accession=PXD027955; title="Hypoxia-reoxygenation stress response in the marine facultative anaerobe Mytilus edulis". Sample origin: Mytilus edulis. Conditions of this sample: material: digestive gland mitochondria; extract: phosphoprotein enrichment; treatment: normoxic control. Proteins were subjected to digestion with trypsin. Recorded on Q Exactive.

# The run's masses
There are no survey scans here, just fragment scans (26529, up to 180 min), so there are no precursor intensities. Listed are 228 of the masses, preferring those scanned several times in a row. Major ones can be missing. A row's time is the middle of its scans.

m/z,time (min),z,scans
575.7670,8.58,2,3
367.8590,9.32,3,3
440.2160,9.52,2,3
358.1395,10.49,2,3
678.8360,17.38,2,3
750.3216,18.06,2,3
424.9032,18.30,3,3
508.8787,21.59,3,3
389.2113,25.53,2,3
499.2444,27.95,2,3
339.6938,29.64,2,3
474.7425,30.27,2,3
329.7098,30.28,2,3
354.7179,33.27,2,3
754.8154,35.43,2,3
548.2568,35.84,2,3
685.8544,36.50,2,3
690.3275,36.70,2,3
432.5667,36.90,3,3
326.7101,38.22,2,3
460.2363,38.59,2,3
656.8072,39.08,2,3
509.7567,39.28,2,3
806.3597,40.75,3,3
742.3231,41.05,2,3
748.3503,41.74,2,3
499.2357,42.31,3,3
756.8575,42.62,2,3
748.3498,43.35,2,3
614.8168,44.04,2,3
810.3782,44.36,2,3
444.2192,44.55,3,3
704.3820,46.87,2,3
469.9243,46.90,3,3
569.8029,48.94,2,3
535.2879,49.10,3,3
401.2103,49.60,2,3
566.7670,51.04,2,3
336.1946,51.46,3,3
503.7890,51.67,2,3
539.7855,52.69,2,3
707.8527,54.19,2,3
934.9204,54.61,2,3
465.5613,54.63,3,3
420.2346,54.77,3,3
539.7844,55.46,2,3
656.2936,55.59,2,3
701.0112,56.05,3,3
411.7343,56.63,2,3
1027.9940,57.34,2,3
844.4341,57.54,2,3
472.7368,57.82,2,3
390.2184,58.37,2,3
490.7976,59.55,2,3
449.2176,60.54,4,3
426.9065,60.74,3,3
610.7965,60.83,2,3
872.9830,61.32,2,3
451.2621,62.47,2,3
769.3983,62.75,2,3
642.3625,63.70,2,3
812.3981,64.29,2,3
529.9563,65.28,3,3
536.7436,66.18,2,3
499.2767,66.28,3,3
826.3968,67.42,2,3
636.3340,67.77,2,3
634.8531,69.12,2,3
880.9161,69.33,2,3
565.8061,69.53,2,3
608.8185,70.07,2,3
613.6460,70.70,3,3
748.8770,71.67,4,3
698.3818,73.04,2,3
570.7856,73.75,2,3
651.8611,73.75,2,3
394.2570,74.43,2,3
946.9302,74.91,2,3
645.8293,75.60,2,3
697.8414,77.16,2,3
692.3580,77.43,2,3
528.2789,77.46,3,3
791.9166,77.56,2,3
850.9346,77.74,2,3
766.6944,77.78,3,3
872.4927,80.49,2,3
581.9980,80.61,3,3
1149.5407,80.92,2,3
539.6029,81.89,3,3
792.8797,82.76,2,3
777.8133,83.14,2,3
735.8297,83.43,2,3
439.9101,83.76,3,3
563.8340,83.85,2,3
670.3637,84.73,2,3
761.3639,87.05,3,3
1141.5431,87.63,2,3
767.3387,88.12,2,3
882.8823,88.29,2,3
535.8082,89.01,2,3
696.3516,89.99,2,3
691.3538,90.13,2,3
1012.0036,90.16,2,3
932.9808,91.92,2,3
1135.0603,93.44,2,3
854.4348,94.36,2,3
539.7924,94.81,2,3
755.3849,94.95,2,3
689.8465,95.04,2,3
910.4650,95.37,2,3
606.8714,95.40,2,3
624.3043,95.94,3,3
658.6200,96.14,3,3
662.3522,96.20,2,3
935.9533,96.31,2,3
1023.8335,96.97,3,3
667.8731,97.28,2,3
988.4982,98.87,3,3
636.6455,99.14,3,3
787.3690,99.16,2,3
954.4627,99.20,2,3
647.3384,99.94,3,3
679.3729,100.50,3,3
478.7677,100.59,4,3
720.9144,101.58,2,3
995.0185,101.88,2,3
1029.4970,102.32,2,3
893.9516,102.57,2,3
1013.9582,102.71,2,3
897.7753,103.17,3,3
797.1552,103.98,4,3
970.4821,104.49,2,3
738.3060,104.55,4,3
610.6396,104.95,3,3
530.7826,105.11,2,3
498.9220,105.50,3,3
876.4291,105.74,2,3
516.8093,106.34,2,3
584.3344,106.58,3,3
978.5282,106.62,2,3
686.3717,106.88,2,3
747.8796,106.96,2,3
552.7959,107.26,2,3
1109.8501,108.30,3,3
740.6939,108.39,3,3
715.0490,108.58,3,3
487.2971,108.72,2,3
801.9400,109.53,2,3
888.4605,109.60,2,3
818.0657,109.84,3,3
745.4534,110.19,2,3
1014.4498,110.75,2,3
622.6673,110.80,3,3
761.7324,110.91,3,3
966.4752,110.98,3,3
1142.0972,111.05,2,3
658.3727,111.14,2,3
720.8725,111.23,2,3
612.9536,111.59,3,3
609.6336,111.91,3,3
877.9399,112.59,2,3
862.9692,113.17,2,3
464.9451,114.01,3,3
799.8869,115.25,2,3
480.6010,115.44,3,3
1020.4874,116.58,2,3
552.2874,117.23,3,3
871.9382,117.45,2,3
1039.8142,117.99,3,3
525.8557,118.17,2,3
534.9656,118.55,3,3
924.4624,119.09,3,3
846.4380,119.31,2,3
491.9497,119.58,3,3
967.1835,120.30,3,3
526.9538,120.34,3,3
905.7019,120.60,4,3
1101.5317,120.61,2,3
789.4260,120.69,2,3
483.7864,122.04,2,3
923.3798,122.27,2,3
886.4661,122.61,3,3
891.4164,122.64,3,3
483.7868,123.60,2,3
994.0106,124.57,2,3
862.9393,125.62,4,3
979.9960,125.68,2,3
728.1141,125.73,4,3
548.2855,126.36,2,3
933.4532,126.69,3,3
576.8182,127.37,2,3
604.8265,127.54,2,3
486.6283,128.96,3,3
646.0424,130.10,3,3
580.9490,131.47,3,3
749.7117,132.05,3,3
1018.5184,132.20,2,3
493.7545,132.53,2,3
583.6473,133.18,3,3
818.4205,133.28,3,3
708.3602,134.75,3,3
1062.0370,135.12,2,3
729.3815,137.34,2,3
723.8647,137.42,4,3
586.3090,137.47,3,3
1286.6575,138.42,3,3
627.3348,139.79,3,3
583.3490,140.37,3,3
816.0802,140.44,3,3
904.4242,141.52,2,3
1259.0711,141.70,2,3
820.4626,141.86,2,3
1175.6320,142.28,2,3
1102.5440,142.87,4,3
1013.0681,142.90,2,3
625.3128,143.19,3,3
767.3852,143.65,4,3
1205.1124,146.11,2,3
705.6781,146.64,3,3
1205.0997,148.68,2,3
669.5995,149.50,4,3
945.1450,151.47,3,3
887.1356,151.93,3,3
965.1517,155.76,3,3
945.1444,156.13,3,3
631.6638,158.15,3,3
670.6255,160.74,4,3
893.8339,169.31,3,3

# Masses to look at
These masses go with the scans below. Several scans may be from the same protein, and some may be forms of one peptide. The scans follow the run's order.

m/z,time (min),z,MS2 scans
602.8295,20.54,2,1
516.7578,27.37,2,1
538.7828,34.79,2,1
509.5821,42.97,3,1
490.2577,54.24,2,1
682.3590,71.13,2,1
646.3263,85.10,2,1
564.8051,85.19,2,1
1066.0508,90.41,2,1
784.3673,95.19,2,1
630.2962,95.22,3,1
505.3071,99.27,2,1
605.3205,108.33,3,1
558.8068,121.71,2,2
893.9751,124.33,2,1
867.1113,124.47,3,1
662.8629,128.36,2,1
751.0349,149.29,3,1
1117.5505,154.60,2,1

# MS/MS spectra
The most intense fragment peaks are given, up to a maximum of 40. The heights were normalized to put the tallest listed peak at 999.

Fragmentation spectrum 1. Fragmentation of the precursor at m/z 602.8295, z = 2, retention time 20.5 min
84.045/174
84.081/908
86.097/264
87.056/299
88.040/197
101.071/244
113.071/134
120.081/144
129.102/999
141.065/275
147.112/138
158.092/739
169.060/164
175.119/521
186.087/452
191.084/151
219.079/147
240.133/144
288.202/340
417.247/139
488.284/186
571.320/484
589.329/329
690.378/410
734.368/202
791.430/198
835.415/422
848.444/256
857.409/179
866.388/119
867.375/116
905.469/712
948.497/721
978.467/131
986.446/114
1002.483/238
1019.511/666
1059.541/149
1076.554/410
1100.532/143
What each peak is: [(175.119, "y(1)"), (288.202, "y(2)"), (734.368, "y(6)"), (835.415, "y(7)"), (948.497, "y(8)"), (1076.554, "y(9)"), (158.092, "y(1)-NH3"), (240.133, "b(2)-NH3"), (84.045, "imm(E-H2O)"), (84.081, "imm(K-NH3)"), (86.097, "imm(L/I)"), (101.071, "imm(Q)")]
Top candidate: KQLTSEETIR
Assignment confidence: almost certain
Protein: Lysosomal dipeptide transporter MFSD1 (MEDL_67187, A0A8S3VDZ9)
Probable second peptide in the scan: NANGGTTTAELR/2 at m/z 602.80, with b(2) 186.087, y(3) 417.247, y(4) 488.284, y(5) 589.329, y(6) 690.378, y(7) 791.430, y(8) 848.444, y(9) 905.469, y(10) 1019.511

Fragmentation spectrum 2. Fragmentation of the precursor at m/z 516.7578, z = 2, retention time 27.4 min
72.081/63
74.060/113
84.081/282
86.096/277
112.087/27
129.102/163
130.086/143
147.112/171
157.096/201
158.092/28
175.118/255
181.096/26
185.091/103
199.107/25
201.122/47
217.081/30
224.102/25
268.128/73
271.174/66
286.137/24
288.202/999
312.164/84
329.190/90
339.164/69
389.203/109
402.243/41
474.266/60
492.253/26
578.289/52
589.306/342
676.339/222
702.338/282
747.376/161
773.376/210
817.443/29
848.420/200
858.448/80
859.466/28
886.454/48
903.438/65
What each peak is: [(175.118, "y(1)"), (329.190, "y(3)"), (492.253, "y(4)"), (589.306, "y(5)"), (676.339, "y(6)"), (747.376, "y(7)"), (848.420, "y(8)"), (185.091, "b(2)"), (286.137, "b(3)"), (158.092, "y(1)-NH3"), (312.164, "y(3)-NH3"), (268.128, "b(3)-H2O"), (339.164, "b(4)-H2O"), (157.096, "a(2)"), (74.060, "imm(T)"), (112.087, "imm(R-NH3)")]
Top candidate: SPTASPYPGR
Assignment confidence: almost certain
Protein: Otopetrin-2 (MEDL_66828, A0A8S3VJZ8)

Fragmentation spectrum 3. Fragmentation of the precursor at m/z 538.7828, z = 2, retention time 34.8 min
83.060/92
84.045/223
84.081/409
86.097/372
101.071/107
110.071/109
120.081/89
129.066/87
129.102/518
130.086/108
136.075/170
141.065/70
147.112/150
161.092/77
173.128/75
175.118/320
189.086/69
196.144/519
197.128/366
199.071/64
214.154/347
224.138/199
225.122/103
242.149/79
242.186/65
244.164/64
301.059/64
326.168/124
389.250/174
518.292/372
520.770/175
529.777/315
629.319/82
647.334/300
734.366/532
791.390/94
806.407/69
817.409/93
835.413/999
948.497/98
Against scan 1, the neutral mass is about 128.09 Da lighter. Recurring here: scan 1's y(1), y(6), y(7) and y(8).
What each peak is: [(175.118, "y(1)"), (389.250, "y(3)"), (518.292, "y(4)"), (647.334, "y(5)"), (734.366, "y(6)"), (835.413, "y(7)"), (948.497, "y(8)"), (242.149, "b(2)"), (629.319, "y(5)-H2O"), (817.409, "y(7)-H2O"), (224.138, "b(2)-H2O"), (225.122, "b(2)-NH3"), (326.168, "b(3)-NH3"), (101.071, "a(1)"), (214.154, "a(2)"), (529.777, "p-H2O²⁺"), (161.092, "int(TS-CO)"), (189.086, "int(TS)"), (84.045, "imm(E-H2O)"), (86.097, "imm(L/I)")]
Top candidate: QLTSEETIR
Assignment confidence: almost certain
Protein: Lysosomal dipeptide transporter MFSD1 (MEDL_67187, A0A8S3VDZ9)

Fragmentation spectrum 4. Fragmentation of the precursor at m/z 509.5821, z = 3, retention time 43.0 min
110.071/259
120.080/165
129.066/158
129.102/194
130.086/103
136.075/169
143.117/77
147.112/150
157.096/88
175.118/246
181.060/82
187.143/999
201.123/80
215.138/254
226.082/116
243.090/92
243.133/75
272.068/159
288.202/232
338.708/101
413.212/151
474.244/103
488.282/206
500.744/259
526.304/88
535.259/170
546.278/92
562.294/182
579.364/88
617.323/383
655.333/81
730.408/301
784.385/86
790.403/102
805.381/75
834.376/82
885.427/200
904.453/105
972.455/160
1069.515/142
What each peak is: [(147.112, "y(1)"), (413.212, "y(3)"), (526.304, "y(4)"), (655.333, "y(5)"), (784.385, "y(6)"), (885.427, "y(7)"), (972.455, "y(8)"), (1069.515, "y(9)"), (535.259, "y(9)²⁺"), (215.138, "b(2)"), (129.102, "y(1)-H2O"), (130.086, "y(1)-NH3"), (187.143, "a(2)"), (243.133, "int(LE)"), (110.071, "imm(H)")]
Top candidate: TLENPSTEELHEK
Assignment confidence: almost certain
Protein: VPS13A_C (MEDL_8474, A0A8S3QBH1)

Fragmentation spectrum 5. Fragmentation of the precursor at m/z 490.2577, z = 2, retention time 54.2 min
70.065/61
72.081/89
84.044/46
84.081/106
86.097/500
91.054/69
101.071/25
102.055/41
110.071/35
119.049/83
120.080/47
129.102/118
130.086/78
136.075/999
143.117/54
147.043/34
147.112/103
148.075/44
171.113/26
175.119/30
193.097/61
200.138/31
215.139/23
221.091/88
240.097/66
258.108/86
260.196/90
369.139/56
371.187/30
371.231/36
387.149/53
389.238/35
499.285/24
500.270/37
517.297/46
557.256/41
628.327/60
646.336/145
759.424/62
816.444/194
What each peak is: [(147.112, "y(1)"), (260.196, "y(2)"), (389.238, "y(3)"), (517.297, "y(4)"), (646.336, "y(5)"), (759.424, "y(6)"), (816.444, "y(7)"), (221.091, "b(2)"), (129.102, "y(1)-H2O"), (130.086, "y(1)-NH3"), (371.231, "y(3)-H2O"), (499.285, "y(4)-H2O"), (500.270, "y(4)-NH3"), (628.327, "y(5)-H2O"), (193.097, "a(2)"), (143.117, "int(GI-CO)"), (171.113, "int(GI)"), (240.097, "int(EQ-H2O)"), (258.108, "int(EQ)"), (369.139, "int(EQE-H2O)"), (387.149, "int(EQE)"), (84.044, "imm(E-H2O)"), (84.081, "imm(K-NH3)"), (86.097, "imm(L/I)"), (101.071, "imm(Q)"), (102.055, "imm(E)"), (136.075, "imm(Y)")]
Top candidate: YGIEQEIK
Assignment confidence: almost certain
Protein: Uncharacterized protein (MEDL_54188, A0A8S3U866)

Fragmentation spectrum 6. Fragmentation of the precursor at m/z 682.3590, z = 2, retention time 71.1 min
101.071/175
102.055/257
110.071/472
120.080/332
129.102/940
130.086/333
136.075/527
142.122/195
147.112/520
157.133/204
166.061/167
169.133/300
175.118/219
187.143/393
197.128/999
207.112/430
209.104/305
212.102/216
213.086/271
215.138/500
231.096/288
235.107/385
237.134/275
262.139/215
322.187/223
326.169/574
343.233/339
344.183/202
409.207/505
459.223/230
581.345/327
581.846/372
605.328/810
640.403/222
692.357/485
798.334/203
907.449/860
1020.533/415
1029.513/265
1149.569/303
What each peak is: [(147.112, "y(1)"), (262.139, "y(2)"), (409.207, "y(3)"), (605.328, "y(5)"), (692.357, "y(6)"), (907.449, "y(8)"), (1020.533, "y(9)"), (1149.569, "y(10)"), (215.138, "b(2)"), (344.183, "b(3)"), (129.102, "y(1)-H2O"), (130.086, "y(1)-NH3"), (197.128, "b(2)-H2O"), (326.169, "b(3)-H2O"), (187.143, "a(2)"), (213.086, "int(TE-H2O)"), (231.096, "int(TE)"), (459.223, "int(PVFD)"), (101.071, "imm(Q)"), (102.055, "imm(E)"), (120.080, "imm(F)")]
Top candidate: ITEISQSPVFDK
Assignment confidence: almost certain
Protein: Fatty acyl-CoA reductase (MEDL_39053, A0A8S3T3I4)

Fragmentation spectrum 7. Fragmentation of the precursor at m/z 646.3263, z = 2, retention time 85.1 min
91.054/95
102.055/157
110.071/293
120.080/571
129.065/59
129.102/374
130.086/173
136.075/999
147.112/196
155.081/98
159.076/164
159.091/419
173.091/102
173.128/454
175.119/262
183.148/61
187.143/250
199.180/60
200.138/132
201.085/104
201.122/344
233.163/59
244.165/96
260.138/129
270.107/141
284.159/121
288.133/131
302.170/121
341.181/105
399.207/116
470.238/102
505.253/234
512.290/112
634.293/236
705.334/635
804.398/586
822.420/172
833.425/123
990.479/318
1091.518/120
What each peak is: [(175.119, "y(1)"), (505.253, "y(4)"), (634.293, "y(5)"), (705.334, "y(6)"), (804.398, "y(7)"), (990.479, "y(8)"), (1091.518, "y(9)"), (201.122, "b(2)"), (302.170, "b(3)"), (284.159, "b(3)-H2O"), (470.238, "b(4)-H2O"), (173.128, "a(2)"), (173.091, "int(AE-CO)"), (201.085, "int(AE)"), (260.138, "int(TW-CO)"), (288.133, "int(TW)"), (102.055, "imm(E)"), (159.091, "imm(W)")]
Top candidate: SLTWVAEGC(cam)LR
Assignment confidence: almost certain
Protein: Uncharacterized protein (MEDL_54188, A0A8S3U866)

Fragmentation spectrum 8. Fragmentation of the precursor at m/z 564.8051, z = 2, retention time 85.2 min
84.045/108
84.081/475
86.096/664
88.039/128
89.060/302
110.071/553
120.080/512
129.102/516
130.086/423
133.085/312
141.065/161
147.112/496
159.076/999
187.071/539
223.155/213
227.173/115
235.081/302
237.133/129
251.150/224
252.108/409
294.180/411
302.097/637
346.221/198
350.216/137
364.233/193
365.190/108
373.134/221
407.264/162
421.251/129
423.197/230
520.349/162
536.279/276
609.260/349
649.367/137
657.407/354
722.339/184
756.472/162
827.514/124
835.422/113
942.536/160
What each peak is: [(147.112, "y(1)"), (294.180, "y(2)"), (407.264, "y(3)"), (520.349, "y(4)"), (657.407, "y(5)"), (756.472, "y(6)"), (827.514, "y(7)"), (942.536, "y(8)"), (187.071, "b(2)"), (302.097, "b(3)"), (373.134, "b(4)"), (609.260, "b(6)"), (722.339, "b(7)"), (835.422, "b(8)"), (129.102, "y(1)-H2O"), (130.086, "y(1)-NH3"), (88.039, "a(1)"), (159.076, "a(2)"), (223.155, "int(HI-CO)"), (227.173, "int(II)"), (237.133, "int(VH)"), (251.150, "int(HI)"), (350.216, "int(VHI)"), (364.233, "int(HII)"), (421.251, "int(AVHI)"), (423.197, "int(DAVH)"), (84.081, "imm(K-NH3)"), (86.096, "imm(L/I)"), (110.071, "imm(H)"), (120.080, "imm(F)")]
Top candidate: DADAVHIIFK
Assignment confidence: almost certain
Protein: Uncharacterized protein (MEDL_54188, A0A8S3U866)

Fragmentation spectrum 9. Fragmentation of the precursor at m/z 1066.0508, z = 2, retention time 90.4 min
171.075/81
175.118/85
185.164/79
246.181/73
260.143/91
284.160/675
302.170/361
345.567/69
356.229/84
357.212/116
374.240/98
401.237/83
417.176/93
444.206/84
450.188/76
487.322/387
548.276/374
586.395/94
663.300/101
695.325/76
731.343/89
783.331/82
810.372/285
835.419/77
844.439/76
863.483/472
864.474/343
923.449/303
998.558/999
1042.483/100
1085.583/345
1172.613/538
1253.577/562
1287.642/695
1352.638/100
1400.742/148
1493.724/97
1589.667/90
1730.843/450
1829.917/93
What each peak is: [(246.181, "y(2)"), (374.240, "y(3)"), (487.322, "y(4)"), (586.395, "y(5)"), (998.558, "y(9)"), (1085.583, "y(10)"), (1172.613, "y(11)"), (1287.642, "y(12)"), (1400.742, "y(13)"), (1730.843, "y(16)"), (1829.917, "y(17)"), (302.170, "b(3)"), (401.237, "b(4)"), (731.343, "b(7)"), (844.439, "b(8)"), (356.229, "y(3)-H2O"), (357.212, "y(3)-NH3"), (171.075, "b(2)-H2O"), (284.160, "b(3)-H2O"), (444.206, "int(SDQL)")]
Top candidate: TSLVSDQLDSSPNNSVLQVK
Assignment confidence: almost certain
Protein: VPS13A_C (MEDL_8474, A0A8S3QBH1)

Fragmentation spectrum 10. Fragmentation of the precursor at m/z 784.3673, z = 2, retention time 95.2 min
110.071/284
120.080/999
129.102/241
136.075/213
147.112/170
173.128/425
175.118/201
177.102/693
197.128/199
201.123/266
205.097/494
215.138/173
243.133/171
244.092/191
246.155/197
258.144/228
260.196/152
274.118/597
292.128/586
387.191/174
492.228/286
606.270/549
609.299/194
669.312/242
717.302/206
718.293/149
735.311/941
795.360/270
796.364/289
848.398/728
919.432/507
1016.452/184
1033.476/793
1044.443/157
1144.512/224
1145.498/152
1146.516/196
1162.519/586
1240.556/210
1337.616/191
What each peak is: [(147.112, "y(1)"), (492.228, "y(4)"), (606.270, "y(5)"), (735.311, "y(6)"), (848.398, "y(7)"), (919.432, "y(8)"), (1033.476, "y(9)"), (205.097, "b(2)"), (292.128, "b(3)"), (129.102, "y(1)-H2O"), (258.144, "y(2)-H2O"), (717.302, "y(6)-H2O"), (718.293, "y(6)-NH3"), (1016.452, "y(9)-NH3"), (274.118, "b(3)-H2O"), (1144.512, "b(11)-H2O"), (1145.498, "b(11)-NH3"), (177.102, "a(2)"), (173.128, "int(SL-CO)"), (201.123, "int(SL)"), (215.138, "int(LE-CO)"), (243.133, "int(LE)"), (244.092, "int(EN)"), (120.080, "imm(F)")]
Top candidate: GFSLENAIENSEEK picked at isotope +1
Assignment confidence: almost certain
Protein: Uncharacterized protein (MEDL_54188, A0A8S3U866)

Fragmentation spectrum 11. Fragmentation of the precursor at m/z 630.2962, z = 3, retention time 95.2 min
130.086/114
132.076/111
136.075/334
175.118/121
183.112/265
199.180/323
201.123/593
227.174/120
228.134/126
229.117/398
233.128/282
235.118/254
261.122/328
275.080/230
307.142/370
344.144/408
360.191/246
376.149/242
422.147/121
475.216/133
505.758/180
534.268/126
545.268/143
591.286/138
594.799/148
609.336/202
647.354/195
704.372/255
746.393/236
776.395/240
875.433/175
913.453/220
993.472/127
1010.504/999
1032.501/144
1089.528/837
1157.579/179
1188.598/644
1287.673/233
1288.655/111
What each peak is: [(307.142, "y(2)"), (534.268, "y(4)"), (647.354, "y(5)"), (776.395, "y(6)"), (913.453, "y(7)"), (1010.504, "y(8)"), (505.758, "y(8)²⁺"), (1157.579, "y(9)"), (229.117, "b(2)"), (344.144, "b(3)"), (130.086, "y(1)-NH3"), (993.472, "y(8)-NH3"), (201.123, "a(2)"), (422.147, "int(NC(cam)F)"), (591.286, "int(PHELN)"), (704.372, "int(PHELNL)")]
Top candidate: LDDINC(cam)FPHELNLC(cam)K picked at isotope +1
Assignment confidence: almost certain
Protein: PLXNA (MEDL_1027, A0A8S3PPB3)

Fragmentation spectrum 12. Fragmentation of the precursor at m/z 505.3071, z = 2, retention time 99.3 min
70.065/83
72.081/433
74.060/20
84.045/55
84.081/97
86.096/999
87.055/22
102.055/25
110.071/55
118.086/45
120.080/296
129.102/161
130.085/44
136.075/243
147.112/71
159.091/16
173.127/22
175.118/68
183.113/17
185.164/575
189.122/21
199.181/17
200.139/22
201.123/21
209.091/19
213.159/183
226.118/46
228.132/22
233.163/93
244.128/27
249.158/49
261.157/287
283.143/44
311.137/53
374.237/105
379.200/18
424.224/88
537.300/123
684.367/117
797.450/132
What each peak is: [(147.112, "y(1)"), (261.157, "y(2)"), (374.237, "y(3)"), (537.300, "y(4)"), (684.367, "y(5)"), (797.450, "y(6)"), (213.159, "b(2)"), (129.102, "y(1)-H2O"), (130.085, "y(1)-NH3"), (244.128, "y(2)-NH3"), (185.164, "a(2)"), (200.139, "int(LN-CO)"), (228.132, "int(LN)"), (283.143, "int(FY-CO)"), (311.137, "int(FY)"), (424.224, "int(LFY)"), (72.081, "imm(V)"), (84.081, "imm(K-NH3)"), (86.096, "imm(L/I)"), (87.055, "imm(N)"), (120.080, "imm(F)"), (136.075, "imm(Y)")]
Top candidate: LVLFYLNK
Assignment confidence: almost certain
Protein: RAP domain-containing protein (MEDL_47242, A0A8S3U0R6)

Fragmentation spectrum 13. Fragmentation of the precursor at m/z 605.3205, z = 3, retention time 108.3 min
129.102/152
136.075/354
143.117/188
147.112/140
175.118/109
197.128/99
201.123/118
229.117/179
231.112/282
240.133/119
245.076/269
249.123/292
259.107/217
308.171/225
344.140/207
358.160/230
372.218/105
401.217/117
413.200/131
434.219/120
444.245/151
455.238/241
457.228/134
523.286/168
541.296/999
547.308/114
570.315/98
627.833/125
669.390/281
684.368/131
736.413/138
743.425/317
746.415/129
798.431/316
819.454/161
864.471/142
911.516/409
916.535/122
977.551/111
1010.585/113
What each peak is: [(147.112, "y(1)"), (444.245, "y(4)"), (541.296, "y(5)"), (669.390, "y(6)"), (798.431, "y(7)"), (911.516, "y(8)"), (1010.585, "y(9)"), (570.315, "y(10)²⁺"), (627.833, "y(11)²⁺"), (684.368, "y(12)²⁺"), (129.102, "y(1)-H2O"), (523.286, "y(5)-H2O"), (259.107, "b(2)-H2O"), (249.123, "a(2)"), (201.123, "int(ID-CO)"), (229.117, "int(ID)"), (245.076, "int(DE)"), (358.160, "int(IDE)"), (457.228, "int(IDEV)")]
Top candidate: EFGLIDEVIEKPPAEK
Assignment confidence: highly likely
Protein: ATP-dependent Clp protease proteolytic subunit (MEDL_21693, A0A8S3RL98)

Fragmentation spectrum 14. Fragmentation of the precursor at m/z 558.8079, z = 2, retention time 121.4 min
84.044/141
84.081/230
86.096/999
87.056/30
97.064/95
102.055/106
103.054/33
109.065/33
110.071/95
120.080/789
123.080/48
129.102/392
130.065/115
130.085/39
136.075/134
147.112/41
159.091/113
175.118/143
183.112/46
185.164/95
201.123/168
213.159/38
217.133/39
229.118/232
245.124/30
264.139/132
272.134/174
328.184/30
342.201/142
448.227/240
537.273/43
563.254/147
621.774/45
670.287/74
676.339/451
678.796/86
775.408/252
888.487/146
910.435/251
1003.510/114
What each peak is: [(175.118, "y(1)"), (448.227, "y(3)"), (563.254, "y(4)"), (676.339, "y(5)"), (775.408, "y(6)"), (888.487, "y(7)"), (1003.510, "y(8)"), (229.118, "b(2)"), (342.201, "b(3)"), (245.124, "y(2)-NH3"), (201.123, "a(2)"), (185.164, "int(LV-CO)"), (213.159, "int(LV)"), (328.184, "int(DLV)"), (86.096, "imm(L/I)"), (159.091, "imm(W)")]
Top candidate: LDLVLDWSR
Assignment confidence: almost certain
Protein: Uncharacterized protein (MEDL_54188, A0A8S3U866)

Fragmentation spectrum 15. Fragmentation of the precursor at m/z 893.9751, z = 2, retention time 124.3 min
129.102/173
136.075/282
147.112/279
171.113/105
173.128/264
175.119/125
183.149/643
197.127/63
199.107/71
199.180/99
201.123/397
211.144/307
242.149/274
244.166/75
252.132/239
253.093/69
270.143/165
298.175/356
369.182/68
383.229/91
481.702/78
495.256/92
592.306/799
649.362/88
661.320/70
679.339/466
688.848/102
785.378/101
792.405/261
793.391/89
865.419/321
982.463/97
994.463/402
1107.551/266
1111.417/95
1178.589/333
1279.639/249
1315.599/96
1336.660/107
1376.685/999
What each peak is: [(147.112, "y(1)"), (495.256, "y(5)"), (592.306, "y(6)"), (679.339, "y(7)"), (865.419, "y(8)"), (994.463, "y(9)"), (1107.551, "y(10)"), (1178.589, "y(11)"), (1279.639, "y(12)"), (1376.685, "y(13)"), (688.848, "y(13)²⁺"), (201.123, "b(2)"), (298.175, "b(3)"), (129.102, "y(1)-H2O"), (661.320, "y(7)-H2O"), (173.128, "a(2)"), (171.113, "int(PT-CO)"), (183.149, "int(LP-CO)"), (199.107, "int(PT)"), (211.144, "int(LP)"), (252.132, "int(PTA-H2O)"), (270.143, "int(PTA)"), (383.229, "int(IPTA)")]
Top candidate: SLPIPTAIEWSPSFGGK
Assignment confidence: almost certain
Protein: WDR11 (MEDL_20046, A0A8S3RBU1)

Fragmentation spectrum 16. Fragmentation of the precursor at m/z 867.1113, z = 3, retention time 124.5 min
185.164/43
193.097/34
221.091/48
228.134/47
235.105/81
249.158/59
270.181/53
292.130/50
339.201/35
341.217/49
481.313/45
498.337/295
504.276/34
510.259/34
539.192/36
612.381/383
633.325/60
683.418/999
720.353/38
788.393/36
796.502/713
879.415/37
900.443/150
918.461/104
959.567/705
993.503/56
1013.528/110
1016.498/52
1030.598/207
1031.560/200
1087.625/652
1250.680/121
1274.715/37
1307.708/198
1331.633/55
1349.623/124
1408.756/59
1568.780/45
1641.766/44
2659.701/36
What each peak is: no assignments
Top candidate: no confident match

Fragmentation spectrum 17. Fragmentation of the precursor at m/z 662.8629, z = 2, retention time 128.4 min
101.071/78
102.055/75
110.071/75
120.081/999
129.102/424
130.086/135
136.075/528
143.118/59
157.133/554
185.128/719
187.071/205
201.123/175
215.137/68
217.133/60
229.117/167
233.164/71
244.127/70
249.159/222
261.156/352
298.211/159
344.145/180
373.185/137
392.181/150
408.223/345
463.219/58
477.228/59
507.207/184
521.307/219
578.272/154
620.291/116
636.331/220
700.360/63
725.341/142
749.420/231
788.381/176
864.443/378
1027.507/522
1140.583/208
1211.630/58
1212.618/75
What each peak is: [(261.156, "y(2)"), (408.223, "y(3)"), (521.307, "y(4)"), (636.331, "y(5)"), (749.420, "y(6)"), (864.443, "y(7)"), (1027.507, "y(8)"), (1140.583, "y(9)"), (1211.630, "y(10)"), (185.128, "b(2)"), (298.211, "b(3)"), (129.102, "y(1)-H2O"), (130.086, "y(1)-NH3"), (244.127, "y(2)-NH3"), (157.133, "a(2)"), (201.123, "int(DI-CO)"), (229.117, "int(DI)"), (344.145, "int(DID)"), (392.181, "int(IYD)"), (463.219, "int(AIYD)"), (507.207, "int(YDID)"), (120.081, "imm(F)"), (136.075, "imm(Y)")]
Top candidate: LAIYDIDLFNK
Assignment confidence: almost certain
Protein: RAP domain-containing protein (MEDL_47242, A0A8S3U0R6)

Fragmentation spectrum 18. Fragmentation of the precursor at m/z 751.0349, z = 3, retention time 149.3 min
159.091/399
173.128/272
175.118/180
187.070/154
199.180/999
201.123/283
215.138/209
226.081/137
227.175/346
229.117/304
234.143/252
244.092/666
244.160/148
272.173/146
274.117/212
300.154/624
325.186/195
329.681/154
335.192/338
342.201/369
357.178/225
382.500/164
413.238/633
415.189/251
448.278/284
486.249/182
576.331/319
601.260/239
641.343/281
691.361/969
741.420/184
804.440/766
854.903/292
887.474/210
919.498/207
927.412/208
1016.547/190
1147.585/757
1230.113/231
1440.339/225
What each peak is: [(234.143, "y(2)"), (335.192, "y(3)"), (448.278, "y(4)"), (576.331, "y(5)"), (691.361, "y(6)"), (804.440, "y(7)"), (227.175, "b(2)"), (342.201, "b(3)"), (413.238, "b(4)"), (641.343, "b(6)"), (887.474, "y(8)-CH4SO"), (199.180, "a(2)"), (187.070, "int(DA)"), (201.123, "int(ID-CO)"), (215.138, "int(IT)"), (229.117, "int(ID)"), (244.092, "int(DQ)"), (300.154, "int(IDA)"), (357.178, "int(LDQ)"), (159.091, "imm(W)")]
Top candidate: LIDALDWLDDEM(ox)LDQITSK picked at isotope +1
Assignment confidence: highly likely
Alternatives: LIDALDW(ox)LDDEMLDQITSK picked at isotope +1, less likely
Localization is not certain.
Protein: Fatty acyl-CoA reductase (MEDL_39053, A0A8S3T3I4)

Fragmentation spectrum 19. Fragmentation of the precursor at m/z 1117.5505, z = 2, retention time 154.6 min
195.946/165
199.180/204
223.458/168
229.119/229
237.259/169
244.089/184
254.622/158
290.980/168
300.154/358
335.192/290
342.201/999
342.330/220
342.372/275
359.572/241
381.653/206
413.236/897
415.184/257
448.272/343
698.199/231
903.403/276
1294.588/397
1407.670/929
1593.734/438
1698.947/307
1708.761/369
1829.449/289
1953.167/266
What each peak is: [(335.192, "y(3)"), (448.272, "y(4)"), (1294.588, "y(11)"), (1407.670, "y(12)"), (1593.734, "y(13)"), (1708.761, "y(14)"), (342.201, "b(3)"), (413.236, "b(4)"), (199.180, "a(2)"), (229.119, "int(ID)"), (300.154, "int(IDA)")]
Top candidate: LIDALDWLDDEMLDQITSK
Assignment confidence: highly likely
Protein: Fatty acyl-CoA reductase (MEDL_39053, A0A8S3T3I4)

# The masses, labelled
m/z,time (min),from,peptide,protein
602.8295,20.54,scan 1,KQLTSEETIR,Lysosomal dipeptide transporter MFSD1 (A0A8S3VDZ9)
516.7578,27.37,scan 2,SPTASPYPGR,Otopetrin-2 (A0A8S3VJZ8)
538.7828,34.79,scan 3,QLTSEETIR,Lysosomal dipeptide transporter MFSD1 (A0A8S3VDZ9)
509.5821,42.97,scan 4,TLENPSTEELHEK,VPS13A_C (A0A8S3QBH1)
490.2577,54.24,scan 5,YGIEQEIK,Uncharacterized protein (A0A8S3U866)
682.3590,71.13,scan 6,ITEISQSPVFDK,Fatty acyl-CoA reductase (A0A8S3T3I4)
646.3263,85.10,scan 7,SLTWVAEGC(cam)LR,Uncharacterized protein (A0A8S3U866)
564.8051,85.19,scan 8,DADAVHIIFK,Uncharacterized protein (A0A8S3U866)
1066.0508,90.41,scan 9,TSLVSDQLDSSPNNSVLQVK,VPS13A_C (A0A8S3QBH1)
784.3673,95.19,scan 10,GFSLENAIENSEEK picked at isotope +1,Uncharacterized protein (A0A8S3U866)
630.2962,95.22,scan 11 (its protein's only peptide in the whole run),LDDINC(cam)FPHELNLC(cam)K picked at isotope +1,PLXNA (A0A8S3PPB3) (rests on one peptide)
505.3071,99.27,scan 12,LVLFYLNK,RAP domain-containing protein (A0A8S3U0R6)
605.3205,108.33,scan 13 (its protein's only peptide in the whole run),EFGLIDEVIEKPPAEK,ATP-dependent Clp protease proteolytic subunit (A0A8S3RL98) (rests on one peptide)
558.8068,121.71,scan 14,LDLVLDWSR,Uncharacterized protein (A0A8S3U866)
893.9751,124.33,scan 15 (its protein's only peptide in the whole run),SLPIPTAIEWSPSFGGK,WDR11 (A0A8S3RBU1) (rests on one peptide)
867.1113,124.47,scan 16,unlabelled,-
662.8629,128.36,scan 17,LAIYDIDLFNK,RAP domain-containing protein (A0A8S3U0R6)
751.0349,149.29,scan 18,LIDALDWLDDEM(ox)LDQITSK picked at isotope +1 (site uncertain),Fatty acyl-CoA reductase (A0A8S3T3I4)
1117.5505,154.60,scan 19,LIDALDWLDDEMLDQITSK,Fatty acyl-CoA reductase (A0A8S3T3I4)

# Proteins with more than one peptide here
- Scans 1 and 3: 2 peptides of Lysosomal dipeptide transporter MFSD1 (MEDL_67187, A0A8S3VDZ9). These scans cover residues 240-249 of its 460 residues.
- Scans 4 and 9: 2 peptides of VPS13A_C (MEDL_8474, A0A8S3QBH1). These scans cover residues 1167-1179 and 2052-2071 of its 2573 residues.
- Scans 5, 7, 8, 10 and 14: 5 peptides of Uncharacterized protein (MEDL_54188, A0A8S3U866). These scans cover residues 54-62, 81-90, 149-173 and 256-263 of its 265 residues.
- Scans 6, 18 and 19: 2 peptides of Fatty acyl-CoA reductase (MEDL_39053, A0A8S3T3I4). These scans cover residues 60-71 and 198-216 of its 536 residues.
- Scans 12 and 17: 2 peptides of RAP domain-containing protein (MEDL_47242, A0A8S3U0R6). These scans cover residues 475-482 and 502-512 of its 811 residues.